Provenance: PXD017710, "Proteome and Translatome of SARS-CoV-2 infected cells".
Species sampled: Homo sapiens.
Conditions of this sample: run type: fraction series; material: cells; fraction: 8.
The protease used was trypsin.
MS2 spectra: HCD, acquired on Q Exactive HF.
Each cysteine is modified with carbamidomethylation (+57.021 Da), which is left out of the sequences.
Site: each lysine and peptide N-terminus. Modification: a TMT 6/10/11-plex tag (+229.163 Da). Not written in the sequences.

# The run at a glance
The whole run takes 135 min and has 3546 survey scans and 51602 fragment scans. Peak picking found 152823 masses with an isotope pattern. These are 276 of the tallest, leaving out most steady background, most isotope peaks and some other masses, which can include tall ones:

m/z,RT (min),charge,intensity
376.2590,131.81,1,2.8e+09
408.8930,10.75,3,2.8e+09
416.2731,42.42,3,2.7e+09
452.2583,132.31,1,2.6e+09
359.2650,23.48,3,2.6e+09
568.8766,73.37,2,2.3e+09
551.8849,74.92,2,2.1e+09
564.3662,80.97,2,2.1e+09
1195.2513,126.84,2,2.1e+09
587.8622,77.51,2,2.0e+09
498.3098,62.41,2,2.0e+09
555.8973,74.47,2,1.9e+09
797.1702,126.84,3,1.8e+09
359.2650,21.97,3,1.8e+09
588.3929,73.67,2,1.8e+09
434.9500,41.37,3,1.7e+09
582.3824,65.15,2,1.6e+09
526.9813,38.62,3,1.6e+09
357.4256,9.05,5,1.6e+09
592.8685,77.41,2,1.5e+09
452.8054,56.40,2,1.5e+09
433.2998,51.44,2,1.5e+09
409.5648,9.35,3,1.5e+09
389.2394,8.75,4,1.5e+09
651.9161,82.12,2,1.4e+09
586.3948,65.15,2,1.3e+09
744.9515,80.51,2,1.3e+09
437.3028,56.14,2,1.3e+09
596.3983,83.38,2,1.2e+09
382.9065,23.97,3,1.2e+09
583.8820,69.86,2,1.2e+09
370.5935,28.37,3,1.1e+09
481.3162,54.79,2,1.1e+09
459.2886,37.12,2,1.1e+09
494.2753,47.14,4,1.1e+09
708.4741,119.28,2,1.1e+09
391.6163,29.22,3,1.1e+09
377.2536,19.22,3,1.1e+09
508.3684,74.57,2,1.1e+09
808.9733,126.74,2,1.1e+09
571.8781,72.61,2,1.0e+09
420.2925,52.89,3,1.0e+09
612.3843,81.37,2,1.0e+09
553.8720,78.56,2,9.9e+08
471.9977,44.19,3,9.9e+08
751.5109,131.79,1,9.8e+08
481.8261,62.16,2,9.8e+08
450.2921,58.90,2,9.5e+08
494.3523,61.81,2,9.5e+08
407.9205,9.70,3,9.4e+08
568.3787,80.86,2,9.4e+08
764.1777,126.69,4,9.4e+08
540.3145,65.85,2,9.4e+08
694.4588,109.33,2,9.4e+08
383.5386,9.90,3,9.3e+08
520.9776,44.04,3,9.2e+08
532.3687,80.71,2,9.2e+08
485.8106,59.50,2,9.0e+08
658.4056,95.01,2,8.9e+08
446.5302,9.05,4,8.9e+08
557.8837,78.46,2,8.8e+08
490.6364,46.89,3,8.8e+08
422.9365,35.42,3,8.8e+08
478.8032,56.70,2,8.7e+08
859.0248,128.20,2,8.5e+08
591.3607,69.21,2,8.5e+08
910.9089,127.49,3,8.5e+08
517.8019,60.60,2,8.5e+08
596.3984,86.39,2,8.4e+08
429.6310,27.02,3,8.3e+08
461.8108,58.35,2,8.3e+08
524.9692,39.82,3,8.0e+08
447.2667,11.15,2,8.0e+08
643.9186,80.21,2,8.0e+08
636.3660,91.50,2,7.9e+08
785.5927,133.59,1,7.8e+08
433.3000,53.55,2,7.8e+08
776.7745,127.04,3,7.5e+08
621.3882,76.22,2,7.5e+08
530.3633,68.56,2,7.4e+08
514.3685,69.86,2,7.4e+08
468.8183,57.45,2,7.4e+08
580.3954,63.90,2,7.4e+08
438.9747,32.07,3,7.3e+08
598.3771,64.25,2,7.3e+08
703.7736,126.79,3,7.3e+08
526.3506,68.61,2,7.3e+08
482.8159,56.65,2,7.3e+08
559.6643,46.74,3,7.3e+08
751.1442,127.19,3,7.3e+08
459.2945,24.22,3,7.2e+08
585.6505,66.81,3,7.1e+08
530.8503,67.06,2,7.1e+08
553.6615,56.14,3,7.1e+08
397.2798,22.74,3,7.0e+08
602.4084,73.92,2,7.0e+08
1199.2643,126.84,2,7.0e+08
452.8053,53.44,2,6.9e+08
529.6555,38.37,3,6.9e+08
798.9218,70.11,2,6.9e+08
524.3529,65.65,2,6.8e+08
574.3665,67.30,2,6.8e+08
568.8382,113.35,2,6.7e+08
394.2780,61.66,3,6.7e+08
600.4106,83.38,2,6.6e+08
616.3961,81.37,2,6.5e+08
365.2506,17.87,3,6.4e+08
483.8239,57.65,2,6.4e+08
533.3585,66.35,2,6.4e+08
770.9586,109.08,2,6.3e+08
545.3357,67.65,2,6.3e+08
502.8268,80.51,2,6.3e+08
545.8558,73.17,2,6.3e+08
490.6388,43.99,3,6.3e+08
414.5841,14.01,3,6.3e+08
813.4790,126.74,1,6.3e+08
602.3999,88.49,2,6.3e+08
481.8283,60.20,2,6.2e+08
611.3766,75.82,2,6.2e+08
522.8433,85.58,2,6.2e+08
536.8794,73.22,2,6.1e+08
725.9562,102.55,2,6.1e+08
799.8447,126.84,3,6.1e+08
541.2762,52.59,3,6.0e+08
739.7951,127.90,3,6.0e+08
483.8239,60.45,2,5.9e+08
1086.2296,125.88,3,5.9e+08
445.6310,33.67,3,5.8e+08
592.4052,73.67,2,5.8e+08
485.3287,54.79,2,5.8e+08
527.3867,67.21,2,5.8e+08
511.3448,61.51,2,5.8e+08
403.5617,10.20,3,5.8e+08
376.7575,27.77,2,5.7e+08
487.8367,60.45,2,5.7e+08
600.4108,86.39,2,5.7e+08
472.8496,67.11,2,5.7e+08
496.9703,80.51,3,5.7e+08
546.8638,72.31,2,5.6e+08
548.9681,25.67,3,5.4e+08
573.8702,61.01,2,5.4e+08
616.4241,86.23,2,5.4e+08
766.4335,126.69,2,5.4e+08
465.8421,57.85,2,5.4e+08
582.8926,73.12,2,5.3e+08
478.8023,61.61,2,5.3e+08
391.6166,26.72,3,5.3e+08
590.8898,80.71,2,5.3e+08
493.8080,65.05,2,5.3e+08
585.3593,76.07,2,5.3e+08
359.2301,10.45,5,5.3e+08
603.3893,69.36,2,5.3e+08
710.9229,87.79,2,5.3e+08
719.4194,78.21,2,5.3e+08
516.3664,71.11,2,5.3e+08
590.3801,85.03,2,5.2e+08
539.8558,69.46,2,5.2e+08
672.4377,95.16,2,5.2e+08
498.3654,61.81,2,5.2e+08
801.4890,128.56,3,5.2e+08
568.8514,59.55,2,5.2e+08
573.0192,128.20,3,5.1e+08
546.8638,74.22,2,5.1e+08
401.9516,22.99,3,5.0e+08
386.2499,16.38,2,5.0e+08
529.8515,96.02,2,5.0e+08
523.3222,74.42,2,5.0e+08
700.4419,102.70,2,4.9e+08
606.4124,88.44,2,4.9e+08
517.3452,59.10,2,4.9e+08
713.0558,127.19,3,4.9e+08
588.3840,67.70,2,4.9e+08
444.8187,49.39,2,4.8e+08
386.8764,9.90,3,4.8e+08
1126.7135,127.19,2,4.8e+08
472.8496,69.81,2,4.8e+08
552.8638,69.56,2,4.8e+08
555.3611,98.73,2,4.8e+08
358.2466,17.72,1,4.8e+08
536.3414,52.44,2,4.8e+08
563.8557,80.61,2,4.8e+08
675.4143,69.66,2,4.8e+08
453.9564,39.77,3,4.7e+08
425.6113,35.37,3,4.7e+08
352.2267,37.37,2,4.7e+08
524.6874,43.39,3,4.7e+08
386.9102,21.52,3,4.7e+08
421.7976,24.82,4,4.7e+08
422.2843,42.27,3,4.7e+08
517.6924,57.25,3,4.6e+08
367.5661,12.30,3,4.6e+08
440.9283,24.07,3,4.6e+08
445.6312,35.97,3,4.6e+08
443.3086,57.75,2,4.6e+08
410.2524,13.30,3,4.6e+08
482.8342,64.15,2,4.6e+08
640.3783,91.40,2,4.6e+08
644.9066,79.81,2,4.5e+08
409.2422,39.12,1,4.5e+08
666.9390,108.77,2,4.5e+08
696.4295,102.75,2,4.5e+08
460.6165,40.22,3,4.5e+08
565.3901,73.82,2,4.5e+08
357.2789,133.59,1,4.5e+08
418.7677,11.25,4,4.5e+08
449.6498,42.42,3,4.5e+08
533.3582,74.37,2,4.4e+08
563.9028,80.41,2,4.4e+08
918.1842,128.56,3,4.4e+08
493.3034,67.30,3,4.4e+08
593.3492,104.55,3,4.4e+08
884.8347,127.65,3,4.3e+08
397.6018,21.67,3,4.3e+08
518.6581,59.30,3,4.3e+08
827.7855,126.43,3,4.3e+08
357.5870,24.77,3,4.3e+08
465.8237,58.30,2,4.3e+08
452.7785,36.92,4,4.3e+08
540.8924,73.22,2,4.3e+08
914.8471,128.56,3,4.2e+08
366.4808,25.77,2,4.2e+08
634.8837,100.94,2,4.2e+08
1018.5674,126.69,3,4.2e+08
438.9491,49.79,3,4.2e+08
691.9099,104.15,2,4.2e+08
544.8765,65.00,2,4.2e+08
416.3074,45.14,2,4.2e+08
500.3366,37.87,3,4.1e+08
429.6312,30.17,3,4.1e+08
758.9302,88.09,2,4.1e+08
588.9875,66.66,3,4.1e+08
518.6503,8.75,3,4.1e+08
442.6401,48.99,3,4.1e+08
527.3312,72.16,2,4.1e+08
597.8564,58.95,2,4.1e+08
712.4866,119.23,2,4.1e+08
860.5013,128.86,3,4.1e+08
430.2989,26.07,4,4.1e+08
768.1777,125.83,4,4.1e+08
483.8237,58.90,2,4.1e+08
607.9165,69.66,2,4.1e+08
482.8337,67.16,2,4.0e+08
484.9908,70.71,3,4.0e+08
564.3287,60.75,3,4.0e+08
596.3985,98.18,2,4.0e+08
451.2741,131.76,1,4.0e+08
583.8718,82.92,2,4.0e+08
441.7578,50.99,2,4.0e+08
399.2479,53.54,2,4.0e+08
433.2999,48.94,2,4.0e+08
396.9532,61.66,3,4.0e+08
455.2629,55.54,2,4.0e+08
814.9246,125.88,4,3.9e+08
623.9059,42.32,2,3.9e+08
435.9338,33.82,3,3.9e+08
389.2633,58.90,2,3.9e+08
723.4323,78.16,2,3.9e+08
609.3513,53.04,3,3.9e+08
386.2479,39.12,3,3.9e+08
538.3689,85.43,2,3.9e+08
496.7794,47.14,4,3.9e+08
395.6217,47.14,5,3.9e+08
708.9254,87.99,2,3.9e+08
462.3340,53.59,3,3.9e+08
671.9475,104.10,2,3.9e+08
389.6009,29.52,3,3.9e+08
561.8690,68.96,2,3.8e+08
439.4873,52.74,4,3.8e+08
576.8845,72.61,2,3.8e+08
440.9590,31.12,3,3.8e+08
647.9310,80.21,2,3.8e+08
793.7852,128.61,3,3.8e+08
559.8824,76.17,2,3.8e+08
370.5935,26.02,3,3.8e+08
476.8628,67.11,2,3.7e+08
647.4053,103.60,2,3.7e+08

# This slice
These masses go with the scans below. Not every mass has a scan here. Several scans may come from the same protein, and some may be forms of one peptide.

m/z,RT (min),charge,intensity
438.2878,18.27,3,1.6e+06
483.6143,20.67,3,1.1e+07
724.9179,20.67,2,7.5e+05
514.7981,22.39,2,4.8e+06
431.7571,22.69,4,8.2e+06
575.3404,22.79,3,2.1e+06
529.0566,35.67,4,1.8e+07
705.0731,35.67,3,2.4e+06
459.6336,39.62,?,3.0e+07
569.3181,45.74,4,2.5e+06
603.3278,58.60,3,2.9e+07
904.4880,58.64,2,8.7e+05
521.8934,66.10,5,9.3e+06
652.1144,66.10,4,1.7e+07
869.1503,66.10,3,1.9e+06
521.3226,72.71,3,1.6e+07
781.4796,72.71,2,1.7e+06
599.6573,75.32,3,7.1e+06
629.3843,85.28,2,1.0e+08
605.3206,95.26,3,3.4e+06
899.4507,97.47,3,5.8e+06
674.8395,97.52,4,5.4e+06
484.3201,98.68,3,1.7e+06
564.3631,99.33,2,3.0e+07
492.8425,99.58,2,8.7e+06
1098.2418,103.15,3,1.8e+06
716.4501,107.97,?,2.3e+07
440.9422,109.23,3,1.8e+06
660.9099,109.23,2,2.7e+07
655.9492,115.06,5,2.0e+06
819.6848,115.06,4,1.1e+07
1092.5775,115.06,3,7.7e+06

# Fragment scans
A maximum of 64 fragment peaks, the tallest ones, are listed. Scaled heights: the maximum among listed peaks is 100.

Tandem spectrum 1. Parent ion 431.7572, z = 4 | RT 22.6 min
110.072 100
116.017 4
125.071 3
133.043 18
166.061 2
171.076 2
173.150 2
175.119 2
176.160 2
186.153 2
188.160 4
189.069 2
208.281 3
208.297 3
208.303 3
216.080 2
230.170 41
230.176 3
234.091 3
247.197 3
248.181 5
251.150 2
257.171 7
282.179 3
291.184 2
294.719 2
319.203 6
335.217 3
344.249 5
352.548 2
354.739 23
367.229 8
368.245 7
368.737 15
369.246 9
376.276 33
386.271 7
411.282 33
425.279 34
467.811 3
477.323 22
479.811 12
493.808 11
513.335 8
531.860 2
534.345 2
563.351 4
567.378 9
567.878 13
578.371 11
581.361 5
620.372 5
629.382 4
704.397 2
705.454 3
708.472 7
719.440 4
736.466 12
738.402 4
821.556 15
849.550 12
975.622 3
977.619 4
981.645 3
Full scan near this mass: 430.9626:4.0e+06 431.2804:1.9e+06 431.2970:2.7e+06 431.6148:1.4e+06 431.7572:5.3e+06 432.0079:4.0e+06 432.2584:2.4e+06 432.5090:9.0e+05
Interpretation: RPPGVLHCTTK
Assignment confidence: very high, 99%
Interpreted peaks: y(1) (376.276), y(2) (477.323), y(3) (578.371), y(4) (738.402), b(1) (386.271), b(4)^2+ (319.203), b(5) (736.466), b(5)^2+ (368.737), b(6) (849.550), b(6)^2+ (425.279), b(7)^2+ (493.808), b(3)-17 (563.351), b(3)-17^2+ (282.179), b(4)-17 (620.372), b(5)-17 (719.440), a(5) (708.472), a(6) (821.556), internal LH (251.150), imm H (110.072), imm C(cam) (133.043), cleaved tag (230.170)

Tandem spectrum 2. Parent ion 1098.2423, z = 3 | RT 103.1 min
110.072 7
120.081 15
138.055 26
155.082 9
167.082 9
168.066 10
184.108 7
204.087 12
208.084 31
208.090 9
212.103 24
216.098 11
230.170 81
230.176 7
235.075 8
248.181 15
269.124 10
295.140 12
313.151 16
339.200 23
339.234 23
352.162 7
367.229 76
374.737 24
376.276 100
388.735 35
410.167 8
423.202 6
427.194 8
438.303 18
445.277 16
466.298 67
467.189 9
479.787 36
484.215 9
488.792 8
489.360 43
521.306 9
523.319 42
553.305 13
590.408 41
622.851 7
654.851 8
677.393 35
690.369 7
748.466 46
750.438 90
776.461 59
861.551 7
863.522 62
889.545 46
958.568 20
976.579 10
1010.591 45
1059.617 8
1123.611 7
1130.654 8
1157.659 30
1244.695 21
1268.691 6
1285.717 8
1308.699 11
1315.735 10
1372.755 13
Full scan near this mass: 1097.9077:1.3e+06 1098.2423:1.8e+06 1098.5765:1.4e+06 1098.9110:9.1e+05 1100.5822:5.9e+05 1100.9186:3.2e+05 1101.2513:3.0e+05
Interpretation: HVGPGVLSM(ox)ANAGPNTNGSQFFICTIK selected as M+1
Assignment confidence: very high, 98%
Interpreted peaks: y(1) (376.276), y(2) (489.360), y(3) (590.408), y(4) (750.438), y(5) (863.522), y(6) (1010.591), y(7) (1157.659), y(8) (1285.717), y(9) (1372.755), b(1) (367.229), b(2) (466.298), b(3) (523.319), b(5) (677.393), b(5)^2+ (339.200), b(6) (776.461), b(6)^2+ (388.735), b(7) (889.545), b(7)^2+ (445.277), b(8) (976.579), b(8)^2+ (488.792), b(9) (1123.611), b(11) (1308.699), b(11)^2+ (654.851), b(12)^2+ (690.369), y(8)-17 (1268.691), b(8)-18 (958.568), b(8)-18^2+ (479.787), b(9)-64 (1059.617), b(9)-18^2+ (553.305), b(10)-64 (1130.654), b(11)-64 (1244.695), b(12)-64 (1315.735), a(1) (339.234), a(2) (438.303), a(6) (748.466), a(7) (861.551), internal GP (155.082), internal PN-28 (184.108), internal PN (212.103), internal NT (216.098), internal SM(ox) (235.075), internal GPN (269.124), internal PNT-18 (295.140), internal PNT (313.151), internal QFF (423.202), internal PNTN (427.194), internal PNTNG (484.215), imm H (110.072), imm F (120.081), cleaved tag (230.170)

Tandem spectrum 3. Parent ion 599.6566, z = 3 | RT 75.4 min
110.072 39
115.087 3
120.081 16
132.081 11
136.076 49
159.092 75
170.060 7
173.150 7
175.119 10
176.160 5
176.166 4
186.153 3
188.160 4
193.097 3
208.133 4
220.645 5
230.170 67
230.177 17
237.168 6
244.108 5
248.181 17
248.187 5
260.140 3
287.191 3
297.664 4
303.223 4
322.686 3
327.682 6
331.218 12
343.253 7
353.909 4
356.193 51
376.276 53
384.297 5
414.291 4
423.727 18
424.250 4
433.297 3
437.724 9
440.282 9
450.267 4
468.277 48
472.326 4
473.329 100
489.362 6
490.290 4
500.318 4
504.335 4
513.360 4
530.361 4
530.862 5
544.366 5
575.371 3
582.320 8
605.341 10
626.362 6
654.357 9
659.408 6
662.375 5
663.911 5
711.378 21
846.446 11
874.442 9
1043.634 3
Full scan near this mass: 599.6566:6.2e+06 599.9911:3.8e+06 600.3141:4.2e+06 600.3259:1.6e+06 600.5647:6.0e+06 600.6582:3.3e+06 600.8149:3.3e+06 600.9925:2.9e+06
Interpretation: THWGYYTWPK
Assignment confidence: very high, 99%
Interpreted peaks: y(1) (376.276), y(2) (473.329), y(2)^2+ (237.168), y(3) (659.408), b(1) (331.218), b(2) (468.277), b(3) (654.357), b(3)^2+ (327.682), b(4) (711.378), b(4)^2+ (356.193), b(5) (874.442), b(5)^2+ (437.724), b(2)-18 (450.267), a(1) (303.223), a(2) (440.282), a(3) (626.362), a(5) (846.446), internal WG (244.108), imm H (110.072), imm Y (136.076), imm W (159.092), cleaved tag (230.170)

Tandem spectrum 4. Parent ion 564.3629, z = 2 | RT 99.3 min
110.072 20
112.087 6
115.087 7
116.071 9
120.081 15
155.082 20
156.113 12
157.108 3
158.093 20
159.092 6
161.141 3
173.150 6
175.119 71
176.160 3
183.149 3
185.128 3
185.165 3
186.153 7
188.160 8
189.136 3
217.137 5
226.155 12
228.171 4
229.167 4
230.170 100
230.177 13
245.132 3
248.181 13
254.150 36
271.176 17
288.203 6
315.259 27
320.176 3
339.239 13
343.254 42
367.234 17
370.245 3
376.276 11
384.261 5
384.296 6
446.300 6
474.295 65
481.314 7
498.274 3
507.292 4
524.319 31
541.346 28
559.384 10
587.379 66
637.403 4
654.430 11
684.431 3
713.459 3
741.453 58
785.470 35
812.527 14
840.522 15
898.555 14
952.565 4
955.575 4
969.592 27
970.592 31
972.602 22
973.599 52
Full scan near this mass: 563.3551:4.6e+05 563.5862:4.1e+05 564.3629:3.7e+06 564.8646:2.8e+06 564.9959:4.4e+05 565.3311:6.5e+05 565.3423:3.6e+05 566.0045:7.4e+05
Interpretation: IMLPGVLR
Assignment confidence: very high, 99%
Interpreted peaks: y(1) (175.119), y(2) (288.203), y(5) (541.346), y(5)^2+ (271.176), y(6) (654.430), y(7) (785.470), b(1) (343.254), b(2) (474.295), b(3) (587.379), b(4) (684.431), b(5) (741.453), b(6) (840.522), y(1)-18 (157.108), y(1)-17 (158.093), y(3)-17 (370.245), y(5)-17 (524.319), y(6)-17 (637.403), a(1) (315.259), a(2) (446.300), a(3) (559.384), a(5) (713.459), a(6) (812.527), internal PG (155.082), internal ML-28 (217.137), internal ML (245.132), internal PGV (254.150), internal LPGV (367.234), imm R-17 (112.087), cleaved tag (230.170)

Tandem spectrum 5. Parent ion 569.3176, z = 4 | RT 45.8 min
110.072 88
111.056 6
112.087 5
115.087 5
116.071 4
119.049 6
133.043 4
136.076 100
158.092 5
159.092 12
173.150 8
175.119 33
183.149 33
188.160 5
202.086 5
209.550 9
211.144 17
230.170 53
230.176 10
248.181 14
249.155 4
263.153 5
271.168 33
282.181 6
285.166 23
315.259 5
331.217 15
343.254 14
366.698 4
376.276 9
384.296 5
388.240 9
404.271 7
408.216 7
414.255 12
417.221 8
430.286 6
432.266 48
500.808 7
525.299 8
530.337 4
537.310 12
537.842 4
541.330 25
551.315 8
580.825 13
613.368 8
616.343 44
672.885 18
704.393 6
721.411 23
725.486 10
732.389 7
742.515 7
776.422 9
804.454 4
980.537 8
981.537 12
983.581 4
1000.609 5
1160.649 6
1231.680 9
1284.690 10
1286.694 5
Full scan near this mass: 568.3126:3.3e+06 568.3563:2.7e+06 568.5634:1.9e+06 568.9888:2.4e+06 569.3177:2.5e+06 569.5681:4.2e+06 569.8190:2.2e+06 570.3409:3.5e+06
Interpretation: TTHYTPLACGSNPLKR
Assignment confidence: very high, 99%
Interpreted peaks: y(1) (175.119), y(4) (742.515), y(7) (1000.609), y(7)^2+ (500.808), y(8) (1160.649), y(8)^2+ (580.825), y(9) (1231.680), y(9)^2+ (616.343), y(10)^2+ (672.885), y(11)^2+ (721.411), b(1) (331.217), b(2) (432.266), b(3)^2+ (285.166), b(4) (732.389), b(4)^2+ (366.698), b(5)^2+ (417.221), y(1)-17 (158.092), y(4)-17 (725.486), y(7)-17 (983.581), b(2)-18 (414.255), b(3)-18 (551.315), b(5)-18^2+ (408.216), a(2) (404.271), a(3) (541.330), a(4) (704.393), internal PL-28 (183.149), internal PL (211.144), internal PLA (282.181), imm H (110.072), imm R-17 (112.087), imm C(cam) (133.043), imm Y (136.076), cleaved tag (230.170)

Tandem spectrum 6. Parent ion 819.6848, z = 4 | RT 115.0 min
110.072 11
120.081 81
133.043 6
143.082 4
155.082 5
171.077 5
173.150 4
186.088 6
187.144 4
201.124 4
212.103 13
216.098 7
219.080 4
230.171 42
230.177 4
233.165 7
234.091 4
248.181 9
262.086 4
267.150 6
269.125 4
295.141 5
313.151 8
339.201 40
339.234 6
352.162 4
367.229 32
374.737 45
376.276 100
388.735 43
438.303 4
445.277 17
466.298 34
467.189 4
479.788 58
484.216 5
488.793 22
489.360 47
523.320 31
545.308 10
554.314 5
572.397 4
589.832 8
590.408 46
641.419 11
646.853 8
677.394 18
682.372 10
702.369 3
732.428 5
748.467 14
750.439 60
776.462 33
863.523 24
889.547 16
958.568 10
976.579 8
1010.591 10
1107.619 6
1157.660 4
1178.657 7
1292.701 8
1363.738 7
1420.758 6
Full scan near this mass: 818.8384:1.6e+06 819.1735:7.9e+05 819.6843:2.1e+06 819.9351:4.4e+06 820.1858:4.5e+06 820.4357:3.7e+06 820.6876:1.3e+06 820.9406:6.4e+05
Interpretation: HVGPGVLSMANAGPNTNGSQFFICTIK
Assignment confidence: very high, 99%
Interpreted peaks: y(1) (376.276), y(2) (489.360), y(3) (590.408), y(4) (750.439), y(5) (863.523), y(6) (1010.591), y(7) (1157.660), b(1) (367.229), b(2) (466.298), b(3) (523.320), b(5) (677.394), b(5)^2+ (339.201), b(6) (776.462), b(6)^2+ (388.735), b(7) (889.547), b(7)^2+ (445.277), b(8) (976.579), b(8)^2+ (488.793), b(9) (1107.619), b(9)^2+ (554.314), b(10) (1178.657), b(10)^2+ (589.832), b(11) (1292.701), b(11)^2+ (646.853), b(12) (1363.738), b(12)^2+ (682.372), b(13) (1420.758), y(3)-18 (572.397), y(4)-18 (732.428), b(8)-18 (958.568), b(8)-18^2+ (479.788), b(9)-18^2+ (545.308), b(13)-17^2+ (702.369), a(1) (339.234), a(2) (438.303), a(6) (748.467), internal GP (155.082), internal AN (186.088), internal LS (201.124), internal PN (212.103), internal NT (216.098), internal SM (219.080), internal CT-28 (234.091), internal CT (262.086), internal GPN (269.125), internal PNT-18 (295.141), internal PNT (313.151), internal PNTNG (484.216), imm H (110.072), imm F (120.081), imm C(cam) (133.043), cleaved tag (230.171)

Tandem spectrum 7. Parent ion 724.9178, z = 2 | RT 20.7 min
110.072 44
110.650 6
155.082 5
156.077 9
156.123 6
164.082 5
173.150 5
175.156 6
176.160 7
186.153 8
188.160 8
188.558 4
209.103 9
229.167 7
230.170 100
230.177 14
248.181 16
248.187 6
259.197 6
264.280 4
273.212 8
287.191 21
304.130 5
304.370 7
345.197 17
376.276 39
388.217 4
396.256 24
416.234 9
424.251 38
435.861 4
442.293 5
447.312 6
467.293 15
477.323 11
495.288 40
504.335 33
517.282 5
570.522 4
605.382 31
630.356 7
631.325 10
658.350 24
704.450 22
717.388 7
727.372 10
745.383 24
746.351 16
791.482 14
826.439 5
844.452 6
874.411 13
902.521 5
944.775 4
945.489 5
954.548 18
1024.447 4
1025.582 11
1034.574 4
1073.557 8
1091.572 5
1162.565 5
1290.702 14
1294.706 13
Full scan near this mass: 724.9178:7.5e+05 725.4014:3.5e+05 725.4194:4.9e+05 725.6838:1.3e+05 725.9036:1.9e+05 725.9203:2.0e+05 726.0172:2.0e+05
Interpretation: GHAYSVTGAK
Assignment confidence: very high, 99%
Interpreted peaks: y(1) (376.276), y(2) (447.312), y(3) (504.335), y(4) (605.382), y(5) (704.450), y(6) (791.482), y(7) (954.548), y(8) (1025.582), b(1) (287.191), b(2) (424.251), b(3) (495.288), b(4) (658.350), b(5) (745.383), b(6) (844.452), b(9) (1073.557), b(5)-18 (727.372), b(6)-18 (826.439), a(1) (259.197), a(2) (396.256), a(3) (467.293), a(4) (630.356), a(5) (717.388), internal HA (209.103), imm H (110.072), cleaved tag (230.170)
Probable second peptide in the scan: DATNDQVTK [z=2] - b(2) (416.234), y(2) (477.323), b(3) (517.282), b(4) (631.325), b(5) (746.351), b(6) (874.411), y(7) (1034.574)

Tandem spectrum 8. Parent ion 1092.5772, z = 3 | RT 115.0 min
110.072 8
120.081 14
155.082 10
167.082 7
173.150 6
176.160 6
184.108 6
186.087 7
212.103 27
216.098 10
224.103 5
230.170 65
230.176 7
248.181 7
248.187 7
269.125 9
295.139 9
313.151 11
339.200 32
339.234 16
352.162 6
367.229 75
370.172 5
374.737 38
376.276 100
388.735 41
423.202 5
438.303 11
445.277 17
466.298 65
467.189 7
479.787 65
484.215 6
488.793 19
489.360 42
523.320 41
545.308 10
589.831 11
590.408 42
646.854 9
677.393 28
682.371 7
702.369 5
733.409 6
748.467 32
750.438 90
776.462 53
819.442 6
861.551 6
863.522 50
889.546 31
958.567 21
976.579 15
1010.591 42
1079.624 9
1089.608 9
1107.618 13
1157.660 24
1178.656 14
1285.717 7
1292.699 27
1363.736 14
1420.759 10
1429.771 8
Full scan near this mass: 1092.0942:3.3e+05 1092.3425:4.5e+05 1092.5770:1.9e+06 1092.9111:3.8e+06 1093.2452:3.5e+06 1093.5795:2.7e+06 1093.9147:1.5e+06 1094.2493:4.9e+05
The same neutral mass as scan 6, in a different charge state and at about the same time. Recurring here: scan 6's b(13), y(1), y(2), y(3), y(4), y(5), y(6) and y(7).
Interpretation: HVGPGVLSMANAGPNTNGSQFFICTIK
Assignment confidence: very high, 99%
Interpreted peaks: y(1) (376.276), y(2) (489.360), y(3) (590.408), y(4) (750.438), y(5) (863.522), y(6) (1010.591), y(7) (1157.660), y(8) (1285.717), y(10) (1429.771), b(1) (367.229), b(2) (466.298), b(3) (523.320), b(5) (677.393), b(5)^2+ (339.200), b(6) (776.462), b(6)^2+ (388.735), b(7) (889.546), b(7)^2+ (445.277), b(8) (976.579), b(8)^2+ (488.793), b(9) (1107.618), b(10) (1178.656), b(10)^2+ (589.831), b(11) (1292.699), b(11)^2+ (646.854), b(12) (1363.736), b(12)^2+ (682.371), b(13) (1420.759), y(4)-17 (733.409), b(8)-18 (958.567), b(8)-18^2+ (479.787), b(9)-18 (1089.608), b(9)-18^2+ (545.308), b(13)-17^2+ (702.369), a(1) (339.234), a(2) (438.303), a(6) (748.467), a(7) (861.551), a(9) (1079.624), internal GP (155.082), internal PN-28 (184.108), internal AN (186.087), internal PN (212.103), internal NT (216.098), internal GPN (269.125), internal PNT-18 (295.139), internal PNT (313.151), internal GPNT (370.172), internal QFF (423.202), internal PNTNG (484.215), imm H (110.072), imm F (120.081), cleaved tag (230.170)

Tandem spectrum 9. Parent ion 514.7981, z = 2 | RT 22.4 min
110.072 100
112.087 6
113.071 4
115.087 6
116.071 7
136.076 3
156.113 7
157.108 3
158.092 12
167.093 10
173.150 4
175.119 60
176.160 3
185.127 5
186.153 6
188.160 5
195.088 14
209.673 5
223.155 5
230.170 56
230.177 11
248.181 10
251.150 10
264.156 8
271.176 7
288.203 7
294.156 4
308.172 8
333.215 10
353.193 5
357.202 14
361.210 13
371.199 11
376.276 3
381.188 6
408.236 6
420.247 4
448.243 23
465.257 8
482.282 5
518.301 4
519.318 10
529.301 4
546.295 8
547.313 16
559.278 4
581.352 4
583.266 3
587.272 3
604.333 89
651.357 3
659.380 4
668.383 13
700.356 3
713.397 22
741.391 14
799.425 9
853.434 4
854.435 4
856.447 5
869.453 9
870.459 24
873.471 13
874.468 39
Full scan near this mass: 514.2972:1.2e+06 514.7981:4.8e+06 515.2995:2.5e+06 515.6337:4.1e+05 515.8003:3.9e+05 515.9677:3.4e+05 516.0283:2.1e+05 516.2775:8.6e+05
Interpretation: MSVGHLR
Assignment confidence: very high, 99%
Interpreted peaks: y(1) (175.119), y(2) (288.203), y(4) (482.282), y(5) (581.352), y(6) (668.383), b(1) (361.210), b(2) (448.243), b(3) (547.313), b(4) (604.333), b(5) (741.391), b(5)^2+ (371.199), y(1)-18 (157.108), y(1)-17 (158.092), y(2)-17 (271.176), y(3)-17 (408.236), y(4)-17 (465.257), y(6)-17 (651.357), b(3)-18 (529.301), a(1) (333.215), a(2) (420.247), a(3) (519.318), a(5) (713.397), internal GH-28 (167.093), internal GH (195.088), internal HL-28 (223.155), internal HL (251.150), internal VGH (294.156), internal GHL (308.172), internal SVGH (381.188), imm H (110.072), imm R-17 (112.087), cleaved tag (230.170)

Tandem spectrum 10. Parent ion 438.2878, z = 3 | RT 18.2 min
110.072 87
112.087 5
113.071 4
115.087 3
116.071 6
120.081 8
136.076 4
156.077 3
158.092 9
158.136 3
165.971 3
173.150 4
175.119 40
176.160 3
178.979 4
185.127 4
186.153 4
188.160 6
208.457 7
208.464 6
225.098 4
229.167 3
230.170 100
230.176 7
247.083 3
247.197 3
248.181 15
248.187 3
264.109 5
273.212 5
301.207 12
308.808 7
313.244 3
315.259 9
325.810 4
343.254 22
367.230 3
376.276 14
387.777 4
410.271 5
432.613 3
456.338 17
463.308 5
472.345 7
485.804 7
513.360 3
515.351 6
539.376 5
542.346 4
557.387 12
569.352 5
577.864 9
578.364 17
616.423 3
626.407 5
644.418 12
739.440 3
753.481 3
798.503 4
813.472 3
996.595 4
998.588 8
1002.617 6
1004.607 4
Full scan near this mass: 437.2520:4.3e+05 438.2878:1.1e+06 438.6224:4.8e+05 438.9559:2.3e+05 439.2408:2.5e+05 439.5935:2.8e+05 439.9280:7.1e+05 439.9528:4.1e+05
Interpretation: LLTSHKR
Assignment confidence: very high, 98%
Interpreted peaks: y(1) (175.119), y(6)^2+ (485.804), b(1) (343.254), b(2) (456.338), b(3) (557.387), b(4) (644.418), y(1)-17 (158.092), y(2)-17 (515.351), y(4)-17 (739.440), b(3)-18 (539.376), b(4)-18 (626.407), a(1) (315.259), a(4) (616.423), precursor-17^3+ (432.613), imm H (110.072), imm R-17 (112.087), cleaved tag (230.170)

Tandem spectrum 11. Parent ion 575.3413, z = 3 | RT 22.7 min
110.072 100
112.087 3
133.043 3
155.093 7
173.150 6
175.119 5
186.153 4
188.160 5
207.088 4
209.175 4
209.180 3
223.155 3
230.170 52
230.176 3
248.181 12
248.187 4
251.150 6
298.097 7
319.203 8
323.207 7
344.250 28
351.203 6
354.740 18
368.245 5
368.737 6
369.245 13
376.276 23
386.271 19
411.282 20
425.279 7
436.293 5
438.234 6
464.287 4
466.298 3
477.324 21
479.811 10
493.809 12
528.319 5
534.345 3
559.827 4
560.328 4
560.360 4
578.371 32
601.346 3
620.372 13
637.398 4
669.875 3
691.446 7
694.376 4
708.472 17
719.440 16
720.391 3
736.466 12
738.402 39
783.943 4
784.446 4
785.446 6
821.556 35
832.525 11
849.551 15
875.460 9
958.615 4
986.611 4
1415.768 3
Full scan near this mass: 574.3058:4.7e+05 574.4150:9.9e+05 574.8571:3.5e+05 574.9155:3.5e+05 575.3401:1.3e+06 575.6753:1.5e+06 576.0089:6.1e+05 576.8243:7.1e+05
The same neutral mass as scan 1, at another charge and at about the same time. Shared peaks include scan 1's b(5)^2+, b(6), b(6)^2+, b(7)^2+, y(1), y(2), y(3) and y(4).
Interpretation: RPPGVLHCTTK
Assignment confidence: very high, 99%
Interpreted peaks: y(1) (376.276), y(2) (477.324), y(3) (578.371), y(4) (738.402), y(5) (875.460), y(5)^2+ (438.234), y(10)^2+ (669.875), b(1) (386.271), b(4) (637.398), b(4)^2+ (319.203), b(5) (736.466), b(5)^2+ (368.737), b(6) (849.551), b(6)^2+ (425.279), b(7) (986.611), b(7)^2+ (493.809), y(3)-18 (560.360), y(4)-18 (720.391), b(2)-17 (466.298), b(4)-17 (620.372), b(5)-17 (719.440), b(6)-17 (832.525), a(5) (708.472), a(6) (821.556), a(7) (958.615), internal LH-28 (223.155), internal LH (251.150), internal HC (298.097), internal PPGV (351.203), internal PPGVL (464.287), internal PPGVLH (601.346), imm H (110.072), imm R-17 (112.087), imm C(cam) (133.043), cleaved tag (230.170)

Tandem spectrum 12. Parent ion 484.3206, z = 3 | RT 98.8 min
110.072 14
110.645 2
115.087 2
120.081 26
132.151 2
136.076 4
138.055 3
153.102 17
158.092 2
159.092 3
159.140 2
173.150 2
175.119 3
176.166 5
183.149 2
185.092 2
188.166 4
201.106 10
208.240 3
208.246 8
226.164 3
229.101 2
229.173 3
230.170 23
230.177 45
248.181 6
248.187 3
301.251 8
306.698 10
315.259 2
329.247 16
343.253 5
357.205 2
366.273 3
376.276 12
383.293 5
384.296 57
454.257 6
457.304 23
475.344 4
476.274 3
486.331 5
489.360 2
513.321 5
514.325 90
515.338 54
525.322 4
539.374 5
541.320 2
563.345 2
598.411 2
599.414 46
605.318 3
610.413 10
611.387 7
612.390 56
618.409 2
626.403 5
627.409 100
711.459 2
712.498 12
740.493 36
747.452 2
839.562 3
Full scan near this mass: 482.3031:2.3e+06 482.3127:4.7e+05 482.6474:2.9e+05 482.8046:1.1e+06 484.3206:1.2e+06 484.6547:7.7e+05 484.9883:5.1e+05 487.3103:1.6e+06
Interpretation: not identified

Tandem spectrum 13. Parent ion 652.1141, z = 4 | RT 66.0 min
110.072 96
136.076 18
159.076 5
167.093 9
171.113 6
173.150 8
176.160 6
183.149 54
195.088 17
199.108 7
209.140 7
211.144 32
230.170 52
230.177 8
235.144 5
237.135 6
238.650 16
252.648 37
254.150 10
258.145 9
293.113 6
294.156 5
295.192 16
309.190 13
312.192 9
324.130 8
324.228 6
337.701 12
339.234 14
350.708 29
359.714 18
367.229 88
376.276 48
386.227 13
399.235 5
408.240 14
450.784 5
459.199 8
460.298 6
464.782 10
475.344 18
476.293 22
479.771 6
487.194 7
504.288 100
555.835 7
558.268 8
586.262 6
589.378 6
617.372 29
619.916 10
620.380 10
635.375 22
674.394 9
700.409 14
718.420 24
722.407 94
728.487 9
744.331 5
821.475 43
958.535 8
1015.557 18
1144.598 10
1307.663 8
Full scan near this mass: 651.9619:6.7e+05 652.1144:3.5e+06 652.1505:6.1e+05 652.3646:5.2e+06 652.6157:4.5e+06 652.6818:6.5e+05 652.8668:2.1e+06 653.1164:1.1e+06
Interpretation: HHITPLLSAVYEGHVSCVK
Assignment confidence: very high, 99%
Interpreted peaks: y(1) (376.276), y(2) (475.344), y(3) (635.375), y(4) (722.407), y(5) (821.475), y(6) (958.535), y(6)^2+ (479.771), y(7) (1015.557), y(8) (1144.598), y(9) (1307.663), b(1) (367.229), b(2) (504.288), b(2)^2+ (252.648), b(3) (617.372), b(3)^2+ (309.190), b(4) (718.420), b(4)^2+ (359.714), b(5)^2+ (408.240), b(6)^2+ (464.782), b(4)-18 (700.409), b(4)-18^2+ (350.708), b(5)-18^2+ (399.235), b(8)-18^2+ (555.835), a(1) (339.234), a(2) (476.293), a(3) (589.378), internal SA (159.076), internal GH-28 (167.093), internal AV (171.113), internal PL-28 (183.149), internal GH (195.088), internal TP (199.108), internal HV-28 (209.140), internal PL (211.144), internal HV (237.135), internal SAV (258.145), internal YE (293.113), internal GHV (294.156), internal ITP (312.192), internal EGH (324.130), internal PLL (324.228), internal YEGH (487.194), imm H (110.072), imm Y (136.076), cleaved tag (230.170)

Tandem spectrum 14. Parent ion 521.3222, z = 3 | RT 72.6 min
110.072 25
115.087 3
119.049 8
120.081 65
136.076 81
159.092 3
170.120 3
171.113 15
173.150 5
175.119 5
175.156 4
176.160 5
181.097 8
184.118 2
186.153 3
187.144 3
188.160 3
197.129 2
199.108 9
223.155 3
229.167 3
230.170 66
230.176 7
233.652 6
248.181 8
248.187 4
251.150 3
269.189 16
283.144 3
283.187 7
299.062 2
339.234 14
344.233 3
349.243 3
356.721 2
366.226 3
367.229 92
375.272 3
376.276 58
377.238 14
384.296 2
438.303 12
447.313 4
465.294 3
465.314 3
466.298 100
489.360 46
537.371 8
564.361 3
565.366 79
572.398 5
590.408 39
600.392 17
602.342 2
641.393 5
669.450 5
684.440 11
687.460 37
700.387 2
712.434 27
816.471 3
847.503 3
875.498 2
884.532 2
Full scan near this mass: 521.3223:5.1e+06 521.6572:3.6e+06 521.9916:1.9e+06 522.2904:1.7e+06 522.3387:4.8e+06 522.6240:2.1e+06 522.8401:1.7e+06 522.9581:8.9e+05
Interpretation: HVVFYPTLK
Assignment confidence: very high, 99%
Interpreted peaks: y(1) (376.276), y(2) (489.360), y(3) (590.408), y(4) (687.460), y(4)^2+ (344.233), y(7)^3+ (366.226), b(1) (367.229), b(1)^2+ (184.118), b(2) (466.298), b(2)^2+ (233.652), b(3) (565.366), b(3)^2+ (283.187), b(4) (712.434), b(4)^2+ (356.721), b(5) (875.498), y(3)-18 (572.398), y(4)-18 (669.450), a(1) (339.234), a(2) (438.303), a(3) (537.371), a(4) (684.440), a(5) (847.503), internal PT-28 (171.113), internal PT-18 (181.097), internal PT (199.108), imm H (110.072), imm F (120.081), imm Y (136.076), cleaved tag (230.170)

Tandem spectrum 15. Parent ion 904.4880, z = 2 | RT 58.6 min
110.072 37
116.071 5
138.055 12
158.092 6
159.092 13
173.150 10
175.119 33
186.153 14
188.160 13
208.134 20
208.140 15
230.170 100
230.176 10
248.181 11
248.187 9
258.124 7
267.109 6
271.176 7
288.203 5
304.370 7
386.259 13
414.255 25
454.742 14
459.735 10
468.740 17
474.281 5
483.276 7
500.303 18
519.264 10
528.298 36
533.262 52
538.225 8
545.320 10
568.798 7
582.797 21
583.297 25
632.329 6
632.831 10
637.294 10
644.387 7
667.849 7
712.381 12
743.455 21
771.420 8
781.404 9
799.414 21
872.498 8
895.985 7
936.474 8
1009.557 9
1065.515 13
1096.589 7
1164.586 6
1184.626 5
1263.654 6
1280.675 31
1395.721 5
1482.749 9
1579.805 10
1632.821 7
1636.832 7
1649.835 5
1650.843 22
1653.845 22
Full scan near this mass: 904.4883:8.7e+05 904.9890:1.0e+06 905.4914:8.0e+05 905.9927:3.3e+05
Interpretation: PSNPSSHEVVAWIR
Assignment confidence: very high, 99%
Interpreted peaks: y(1) (175.119), y(2) (288.203), y(3) (474.281), y(4) (545.320), y(5) (644.387), y(6) (743.455), y(7) (872.498), y(8) (1009.557), y(9) (1096.589), y(11) (1280.675), b(2) (414.255), b(3) (528.298), b(5) (712.381), b(6) (799.414), b(7) (936.474), b(7)^2+ (468.740), b(8) (1065.515), b(8)^2+ (533.262), b(9) (1164.586), b(9)^2+ (582.797), b(10) (1263.654), b(10)^2+ (632.329), b(11)^2+ (667.849), y(1)-17 (158.092), y(2)-17 (271.176), b(6)-18 (781.404), b(7)-18^2+ (459.735), a(2) (386.259), a(3) (500.303), a(6) (771.420), internal AW (258.124), internal HE (267.109), internal PSSHE (538.225), internal PSSHEV (637.294), imm H (110.072), imm W (159.092), cleaved tag (230.170), b(9)^2+ M+1 (583.297)

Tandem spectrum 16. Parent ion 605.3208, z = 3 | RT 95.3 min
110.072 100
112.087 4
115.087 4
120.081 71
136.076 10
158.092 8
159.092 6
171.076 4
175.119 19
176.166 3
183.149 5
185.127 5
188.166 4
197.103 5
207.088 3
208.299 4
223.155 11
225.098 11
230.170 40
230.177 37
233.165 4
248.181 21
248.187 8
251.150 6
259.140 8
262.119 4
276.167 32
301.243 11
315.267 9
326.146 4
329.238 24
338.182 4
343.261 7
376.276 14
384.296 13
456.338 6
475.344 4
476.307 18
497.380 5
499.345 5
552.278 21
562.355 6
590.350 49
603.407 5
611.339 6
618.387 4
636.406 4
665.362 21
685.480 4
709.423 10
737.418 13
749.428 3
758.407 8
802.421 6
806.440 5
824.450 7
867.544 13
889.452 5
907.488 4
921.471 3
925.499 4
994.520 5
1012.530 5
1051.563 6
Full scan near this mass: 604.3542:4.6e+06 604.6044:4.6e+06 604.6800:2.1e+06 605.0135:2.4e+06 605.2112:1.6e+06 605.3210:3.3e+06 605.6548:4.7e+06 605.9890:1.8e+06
Interpretation: VFNFSTSHIFETR
Assignment confidence: very high, 99%
Interpreted peaks: y(1) (175.119), y(2) (276.167), y(4) (552.278), y(5) (665.362), y(6) (802.421), y(7) (889.452), b(1) (329.238), b(2) (476.307), b(3) (590.350), b(4) (737.418), b(5) (824.450), b(6) (925.499), b(7) (1012.530), y(1)-17 (158.092), y(2)-17 (259.140), b(5)-18 (806.440), b(6)-18 (907.488), b(7)-18 (994.520), a(1) (301.243), a(3) (562.355), a(4) (709.423), internal SH-28 (197.103), internal SH-18 (207.088), internal HI-28 (223.155), internal SH (225.098), internal HI (251.150), internal FN (262.119), internal TSH (326.146), internal SHI (338.182), imm H (110.072), imm R-17 (112.087), imm F (120.081), cleaved tag (230.170)

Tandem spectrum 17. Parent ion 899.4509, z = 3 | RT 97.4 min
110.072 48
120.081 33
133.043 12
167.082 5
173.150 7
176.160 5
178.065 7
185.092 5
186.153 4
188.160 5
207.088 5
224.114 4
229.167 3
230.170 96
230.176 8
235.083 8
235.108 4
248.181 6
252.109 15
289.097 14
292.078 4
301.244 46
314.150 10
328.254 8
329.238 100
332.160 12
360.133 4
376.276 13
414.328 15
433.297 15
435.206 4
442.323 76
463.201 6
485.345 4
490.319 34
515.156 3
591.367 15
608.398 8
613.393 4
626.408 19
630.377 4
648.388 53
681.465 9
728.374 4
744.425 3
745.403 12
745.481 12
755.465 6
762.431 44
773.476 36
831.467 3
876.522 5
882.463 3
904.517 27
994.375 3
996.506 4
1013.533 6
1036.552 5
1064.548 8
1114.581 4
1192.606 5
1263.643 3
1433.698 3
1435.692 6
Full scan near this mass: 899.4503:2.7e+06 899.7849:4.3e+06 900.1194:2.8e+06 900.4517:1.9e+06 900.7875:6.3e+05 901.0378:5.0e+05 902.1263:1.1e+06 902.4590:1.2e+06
Interpretation: VIPSFMCQAGDFTNHNGTGGK
Assignment confidence: very high, 99%
Interpreted peaks: y(1) (376.276), y(2) (433.297), y(3) (490.319), y(4) (591.367), y(5) (648.388), y(6) (762.431), y(8) (1013.533), y(9) (1114.581), y(12) (1433.698), b(1) (329.238), b(2) (442.323), b(4) (626.408), b(5) (773.476), b(6) (904.517), b(7) (1064.548), b(8) (1192.606), b(9) (1263.643), b(11) (1435.692), y(5)-18 (630.377), y(6)-18 (744.425), y(6)-17 (745.403), y(7)-17 (882.463), y(8)-17 (996.506), b(4)-18 (608.398), b(5)-18 (755.465), a(1) (301.244), a(2) (414.328), a(5) (745.481), a(6) (876.522), a(7) (1036.552), internal PS-18 (167.082), internal PS (185.092), internal NH-28 (224.114), internal SF (235.108), internal NH (252.109), internal CQ (289.097), internal MC (292.078), internal PSF-18 (314.150), internal PSF (332.160), internal CQA (360.133), internal PSFM (463.201), imm H (110.072), imm F (120.081), imm C(cam) (133.043), cleaved tag (230.170)

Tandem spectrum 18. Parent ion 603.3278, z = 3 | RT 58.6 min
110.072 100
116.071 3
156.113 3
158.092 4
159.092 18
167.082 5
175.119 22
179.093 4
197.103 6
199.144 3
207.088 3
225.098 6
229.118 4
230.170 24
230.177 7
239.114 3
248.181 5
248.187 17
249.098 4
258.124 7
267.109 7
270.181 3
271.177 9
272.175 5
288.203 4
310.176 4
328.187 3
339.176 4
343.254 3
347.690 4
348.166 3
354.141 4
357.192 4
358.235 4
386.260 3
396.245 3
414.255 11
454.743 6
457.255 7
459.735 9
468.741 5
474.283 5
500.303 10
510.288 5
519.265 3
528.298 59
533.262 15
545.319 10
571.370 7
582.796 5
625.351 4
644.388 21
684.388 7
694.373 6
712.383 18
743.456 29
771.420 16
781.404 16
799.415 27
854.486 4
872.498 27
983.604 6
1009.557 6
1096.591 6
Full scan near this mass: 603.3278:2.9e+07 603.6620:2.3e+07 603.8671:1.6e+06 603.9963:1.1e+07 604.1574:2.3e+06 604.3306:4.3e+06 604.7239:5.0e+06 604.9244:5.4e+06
The same neutral mass as scan 15, at another charge and at about the same time. Shared peaks include that scan's y(2), y(3), y(4), y(5), y(6), y(7), y(8) and y(9).
Interpretation: PSNPSSHEVVAWIR
Assignment confidence: very high, 99%
Interpreted peaks: y(1) (175.119), y(2) (288.203), y(3) (474.283), y(4) (545.319), y(5) (644.388), y(6) (743.456), y(7) (872.498), y(8) (1009.557), y(9) (1096.591), b(2) (414.255), b(3) (528.298), b(4) (625.351), b(5) (712.383), b(6) (799.415), b(7)^2+ (468.741), b(8)^2+ (533.262), b(9)^2+ (582.796), y(1)-17 (158.092), y(2)-17 (271.177), y(3)-17 (457.255), y(7)-18 (854.486), b(2)-18 (396.245), b(3)-18 (510.288), b(5)-18 (694.373), b(6)-18 (781.404), b(7)-18^2+ (459.735), a(2) (386.260), a(3) (500.303), a(5) (684.388), a(6) (771.420), internal SH-28 (197.103), internal VV (199.144), internal SH-18 (207.088), internal SH (225.098), internal EV (229.118), internal HE-28 (239.114), internal HE-18 (249.098), internal AW (258.124), internal HE (267.109), internal VVA (270.181), internal EVV-18 (310.176), internal EVV (328.187), internal SHE (354.141), internal VAW (357.192), imm H (110.072), imm W (159.092), cleaved tag (230.170)

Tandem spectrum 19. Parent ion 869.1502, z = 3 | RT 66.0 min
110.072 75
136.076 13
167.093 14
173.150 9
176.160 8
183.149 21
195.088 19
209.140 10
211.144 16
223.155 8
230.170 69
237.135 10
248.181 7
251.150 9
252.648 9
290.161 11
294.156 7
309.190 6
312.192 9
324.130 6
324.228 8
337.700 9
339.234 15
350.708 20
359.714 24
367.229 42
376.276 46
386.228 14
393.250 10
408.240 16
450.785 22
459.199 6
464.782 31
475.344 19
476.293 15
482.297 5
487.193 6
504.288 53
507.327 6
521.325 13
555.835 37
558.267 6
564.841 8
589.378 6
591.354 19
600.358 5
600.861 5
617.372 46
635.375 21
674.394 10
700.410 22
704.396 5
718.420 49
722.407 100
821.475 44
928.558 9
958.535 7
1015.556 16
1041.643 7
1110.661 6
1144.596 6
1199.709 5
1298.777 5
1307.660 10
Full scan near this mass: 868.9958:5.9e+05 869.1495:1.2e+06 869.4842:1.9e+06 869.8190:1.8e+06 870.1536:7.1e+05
The same neutral mass as scan 13, at another charge and at about the same time. Shared peaks include scan 13's y(2), y(3), y(4), y(5), y(6), y(7), y(8) and y(9).
Interpretation: HHITPLLSAVYEGHVSCVK
Assignment confidence: very high, 99%
Interpreted peaks: y(1) (376.276), y(2) (475.344), y(3) (635.375), y(4) (722.407), y(5) (821.475), y(6) (958.535), y(7) (1015.556), y(8) (1144.596), y(9) (1307.660), b(1) (367.229), b(2) (504.288), b(2)^2+ (252.648), b(3) (617.372), b(3)^2+ (309.190), b(4) (718.420), b(4)^2+ (359.714), b(5)^2+ (408.240), b(6) (928.558), b(6)^2+ (464.782), b(7) (1041.643), b(7)^2+ (521.325), b(8)^2+ (564.841), b(9) (1199.709), b(9)^2+ (600.358), b(10) (1298.777), y(4)-18 (704.396), b(4)-18 (700.410), b(4)-18^2+ (350.708), b(8)-18 (1110.661), b(8)-18^2+ (555.835), b(9)-18^2+ (591.354), a(1) (339.234), a(2) (476.293), a(3) (589.378), internal GH-28 (167.093), internal PL-28 (183.149), internal GH (195.088), internal HV-28 (209.140), internal PL (211.144), internal HI-28 (223.155), internal HV (237.135), internal HI (251.150), internal GHV (294.156), internal ITP (312.192), internal EGH (324.130), internal PLL (324.228), internal PLLSA (482.297), internal YEGH (487.193), imm H (110.072), imm Y (136.076), cleaved tag (230.170), b(9)^2+ M+1 (600.861)

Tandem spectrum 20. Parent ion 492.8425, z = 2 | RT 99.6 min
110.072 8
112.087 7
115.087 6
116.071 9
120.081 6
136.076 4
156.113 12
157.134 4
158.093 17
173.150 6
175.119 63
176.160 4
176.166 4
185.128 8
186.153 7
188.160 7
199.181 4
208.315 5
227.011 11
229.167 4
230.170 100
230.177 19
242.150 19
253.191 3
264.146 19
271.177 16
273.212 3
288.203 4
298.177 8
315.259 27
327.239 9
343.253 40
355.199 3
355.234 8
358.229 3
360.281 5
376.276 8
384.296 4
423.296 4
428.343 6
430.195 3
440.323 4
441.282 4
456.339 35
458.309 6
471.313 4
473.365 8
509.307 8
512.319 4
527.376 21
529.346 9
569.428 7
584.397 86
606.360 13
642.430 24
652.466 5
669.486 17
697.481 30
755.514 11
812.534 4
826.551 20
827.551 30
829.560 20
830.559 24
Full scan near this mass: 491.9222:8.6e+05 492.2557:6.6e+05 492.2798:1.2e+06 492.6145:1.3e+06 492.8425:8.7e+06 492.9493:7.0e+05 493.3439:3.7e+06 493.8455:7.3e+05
Interpretation: ILAGLLR
Assignment confidence: low, 50%
Could also be: IIAGLIR (low, 50%)
Interpreted peaks (first sequence): y(1) (175.119), y(2) (288.203), y(4) (458.309), y(5) (529.346), y(6) (642.430), b(1) (343.253), b(2) (456.339), b(3) (527.376), b(4) (584.397), b(5) (697.481), y(1)-17 (158.093), y(2)-17 (271.177), y(4)-17 (441.282), y(5)-17 (512.319), a(1) (315.259), a(2) (428.343), a(5) (669.486), internal LA-28 (157.134), internal LA (185.128), internal LAG (242.150), internal LAGL (355.234), imm R-17 (112.087), cleaved tag (230.170)

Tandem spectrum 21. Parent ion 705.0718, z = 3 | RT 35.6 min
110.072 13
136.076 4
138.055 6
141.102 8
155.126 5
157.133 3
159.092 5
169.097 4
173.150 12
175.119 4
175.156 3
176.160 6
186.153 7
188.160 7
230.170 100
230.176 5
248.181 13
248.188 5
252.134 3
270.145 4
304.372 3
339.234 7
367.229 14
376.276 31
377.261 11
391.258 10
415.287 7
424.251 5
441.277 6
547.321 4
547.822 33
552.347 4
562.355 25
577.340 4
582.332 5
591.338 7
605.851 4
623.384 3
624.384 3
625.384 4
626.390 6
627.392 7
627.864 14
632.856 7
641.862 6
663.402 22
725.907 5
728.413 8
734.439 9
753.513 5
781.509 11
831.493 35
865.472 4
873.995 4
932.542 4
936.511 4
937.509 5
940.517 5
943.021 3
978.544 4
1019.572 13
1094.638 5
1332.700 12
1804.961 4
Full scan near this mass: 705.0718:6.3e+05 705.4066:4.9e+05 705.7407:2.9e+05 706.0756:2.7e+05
Interpretation: HGKPTDSTPATWK
Assignment confidence: very high, 99%
Interpreted peaks: y(1) (376.276), y(2) (562.355), y(3) (663.402), y(4) (734.439), y(5) (831.493), y(6) (932.542), y(7) (1019.572), y(10) (1332.700), y(12)^2+ (873.995), b(1) (367.229), b(2) (424.251), b(3) (781.509), b(3)^2+ (391.258), b(6) (1094.638), b(6)^2+ (547.822), b(7)^2+ (591.338), b(8)^2+ (641.862), b(10)^2+ (725.907), y(12)-17^2+ (865.472), b(7)-18^2+ (582.332), b(8)-18^2+ (632.856), a(1) (339.234), a(3) (753.513), internal PA-28 (141.102), internal PA (169.097), internal TPA-18 (252.134), internal TPA (270.145), internal GK (415.287), imm H (110.072), imm W (159.092), cleaved tag (230.170)

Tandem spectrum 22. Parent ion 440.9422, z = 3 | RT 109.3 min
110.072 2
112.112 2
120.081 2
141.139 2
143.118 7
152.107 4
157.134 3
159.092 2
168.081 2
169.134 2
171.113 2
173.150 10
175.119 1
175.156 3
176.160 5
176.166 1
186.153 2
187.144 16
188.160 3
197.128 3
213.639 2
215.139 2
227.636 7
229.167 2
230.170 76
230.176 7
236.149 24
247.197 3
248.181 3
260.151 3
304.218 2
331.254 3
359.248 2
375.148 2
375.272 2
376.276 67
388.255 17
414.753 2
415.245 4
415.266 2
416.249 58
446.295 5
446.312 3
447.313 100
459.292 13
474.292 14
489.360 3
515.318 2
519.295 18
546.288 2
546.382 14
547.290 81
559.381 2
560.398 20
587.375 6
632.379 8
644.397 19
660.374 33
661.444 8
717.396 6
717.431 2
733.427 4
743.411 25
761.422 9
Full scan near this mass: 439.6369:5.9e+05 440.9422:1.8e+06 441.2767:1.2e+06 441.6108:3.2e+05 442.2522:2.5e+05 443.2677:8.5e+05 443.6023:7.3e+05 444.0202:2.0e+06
Interpretation: WMLTLAK
Assignment confidence: very high, 99%
Interpreted peaks: y(1) (376.276), y(2) (447.313), y(3) (560.398), y(4) (661.444), b(1) (416.249), b(2) (547.290), b(3) (660.374), b(4) (761.422), y(1)-17 (359.248), b(4)-18 (743.411), a(1) (388.255), a(2) (519.295), a(3) (632.379), a(4) (733.427), internal LT-28 (187.144), internal LT-18 (197.128), internal LT (215.139), imm W (159.092), cleaved tag (230.170)

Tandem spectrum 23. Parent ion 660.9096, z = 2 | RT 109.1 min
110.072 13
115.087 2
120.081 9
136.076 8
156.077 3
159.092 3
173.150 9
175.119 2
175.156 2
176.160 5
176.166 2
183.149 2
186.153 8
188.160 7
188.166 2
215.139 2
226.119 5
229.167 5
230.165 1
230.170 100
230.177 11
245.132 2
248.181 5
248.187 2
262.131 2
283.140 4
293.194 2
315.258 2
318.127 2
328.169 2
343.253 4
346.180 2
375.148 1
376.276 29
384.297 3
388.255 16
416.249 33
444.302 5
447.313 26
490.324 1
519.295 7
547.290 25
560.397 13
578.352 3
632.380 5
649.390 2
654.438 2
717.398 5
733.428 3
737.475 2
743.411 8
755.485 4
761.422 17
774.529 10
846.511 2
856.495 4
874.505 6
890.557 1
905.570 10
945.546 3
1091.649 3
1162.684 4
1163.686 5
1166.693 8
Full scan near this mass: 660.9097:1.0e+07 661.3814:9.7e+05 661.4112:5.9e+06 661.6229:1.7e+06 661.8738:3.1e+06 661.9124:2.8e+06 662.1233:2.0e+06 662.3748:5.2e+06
The same neutral mass as scan 22, in a different charge state and at about the same time. The peaks in common include scan 22's b(1), b(2), b(4), y(1), y(2) and y(3).
Interpretation: WMLTLAK
Assignment confidence: high, 95%
Interpreted peaks: y(1) (376.276), y(2) (447.313), y(3) (560.397), y(5) (774.529), y(6) (905.570), b(1) (416.249), b(2) (547.290), b(4) (761.422), b(5) (874.505), b(6) (945.546), b(4)-18 (743.411), b(5)-18 (856.495), a(1) (388.255), a(2) (519.295), a(3) (632.380), a(4) (733.428), a(5) (846.511), internal LT (215.139), internal ML (245.132), internal MLT-18 (328.169), internal MLT (346.180), imm W (159.092), cleaved tag (230.170)

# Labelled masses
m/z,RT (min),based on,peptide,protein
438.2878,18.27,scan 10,LLTSHKR,DKC1
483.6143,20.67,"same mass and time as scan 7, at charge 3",GHAYSVTGAK,CAPN1
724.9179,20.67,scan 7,GHAYSVTGAK,CAPN1
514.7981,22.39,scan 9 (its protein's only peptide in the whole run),MSVGHLR,JAGN1 (rests on one peptide)
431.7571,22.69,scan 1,RPPGVLHCTTK,CNP
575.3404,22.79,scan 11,RPPGVLHCTTK,CNP
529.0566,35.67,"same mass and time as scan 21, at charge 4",HGKPTDSTPATWK,DKC1
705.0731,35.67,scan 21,HGKPTDSTPATWK,DKC1
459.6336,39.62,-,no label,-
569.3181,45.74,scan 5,TTHYTPLACGSNPLKR,DKC1
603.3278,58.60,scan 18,PSNPSSHEVVAWIR,DKC1
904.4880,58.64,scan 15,PSNPSSHEVVAWIR,DKC1
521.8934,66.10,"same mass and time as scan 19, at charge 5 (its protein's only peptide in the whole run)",HHITPLLSAVYEGHVSCVK,MTPN (rests on one peptide)
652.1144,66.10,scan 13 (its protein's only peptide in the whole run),HHITPLLSAVYEGHVSCVK,MTPN (rests on one peptide)
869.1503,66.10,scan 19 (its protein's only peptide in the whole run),HHITPLLSAVYEGHVSCVK,MTPN (rests on one peptide)
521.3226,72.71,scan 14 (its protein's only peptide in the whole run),HVVFYPTLK,CHID1 (rests on one peptide)
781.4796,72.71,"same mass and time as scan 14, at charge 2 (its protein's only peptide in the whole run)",HVVFYPTLK,CHID1 (rests on one peptide)
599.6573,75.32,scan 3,THWGYYTWPK,PSME4
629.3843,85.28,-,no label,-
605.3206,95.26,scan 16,VFNFSTSHIFETR,PSME4
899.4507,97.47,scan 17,VIPSFMCQAGDFTNHNGTGGK,PPIF
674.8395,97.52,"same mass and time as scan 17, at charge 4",VIPSFMCQAGDFTNHNGTGGK,PPIF
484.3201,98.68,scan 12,no label,-
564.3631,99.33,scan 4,IMLPGVLR,DKC1
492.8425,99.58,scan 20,ILAGLLR (I or L uncertain),PSME4 (or a close relative)
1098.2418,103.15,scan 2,HVGPGVLSM(ox)ANAGPNTNGSQFFICTIK selected as M+1,PPIF
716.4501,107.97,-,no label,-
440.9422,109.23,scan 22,WMLTLAK,CNP
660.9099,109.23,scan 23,WMLTLAK,CNP
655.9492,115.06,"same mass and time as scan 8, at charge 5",HVGPGVLSMANAGPNTNGSQFFICTIK,PPIF
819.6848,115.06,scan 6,HVGPGVLSMANAGPNTNGSQFFICTIK,PPIF
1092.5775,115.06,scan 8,HVGPGVLSMANAGPNTNGSQFFICTIK,PPIF

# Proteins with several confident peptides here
- Scans 1, 11, 22 and 23: 2 peptides of 2',3'-cyclic-nucleotide 3'-phosphodiesterase (CNP, P09543). These scans cover residues 245-255 and 380-386 of its 421 residues.
- Scans 2, 6, 8 and 17: 2 peptides of Peptidyl-prolyl cis-trans isomerase F, mitochondrial (PPIF, P30405). These scans cover residues 98-118 and 134-160 of its 207 residues.
- Scans 3, 16 and 20: 3 peptides of Proteasome activator complex subunit 4 (PSME4, Q14997). These scans cover residues 609-621, 1272-1281 and 1382-1388 of its 1843 residues. 1 of the peptides could also come from a close relative.
- Scans 4, 5, 10, 15, 18 and 21: 5 peptides of H/ACA ribonucleoprotein complex subunit DKC1 (DKC1, O60832). These scans cover residues 66-81, 97-110, 292-298, 315-322 and 401-413 of its 514 residues.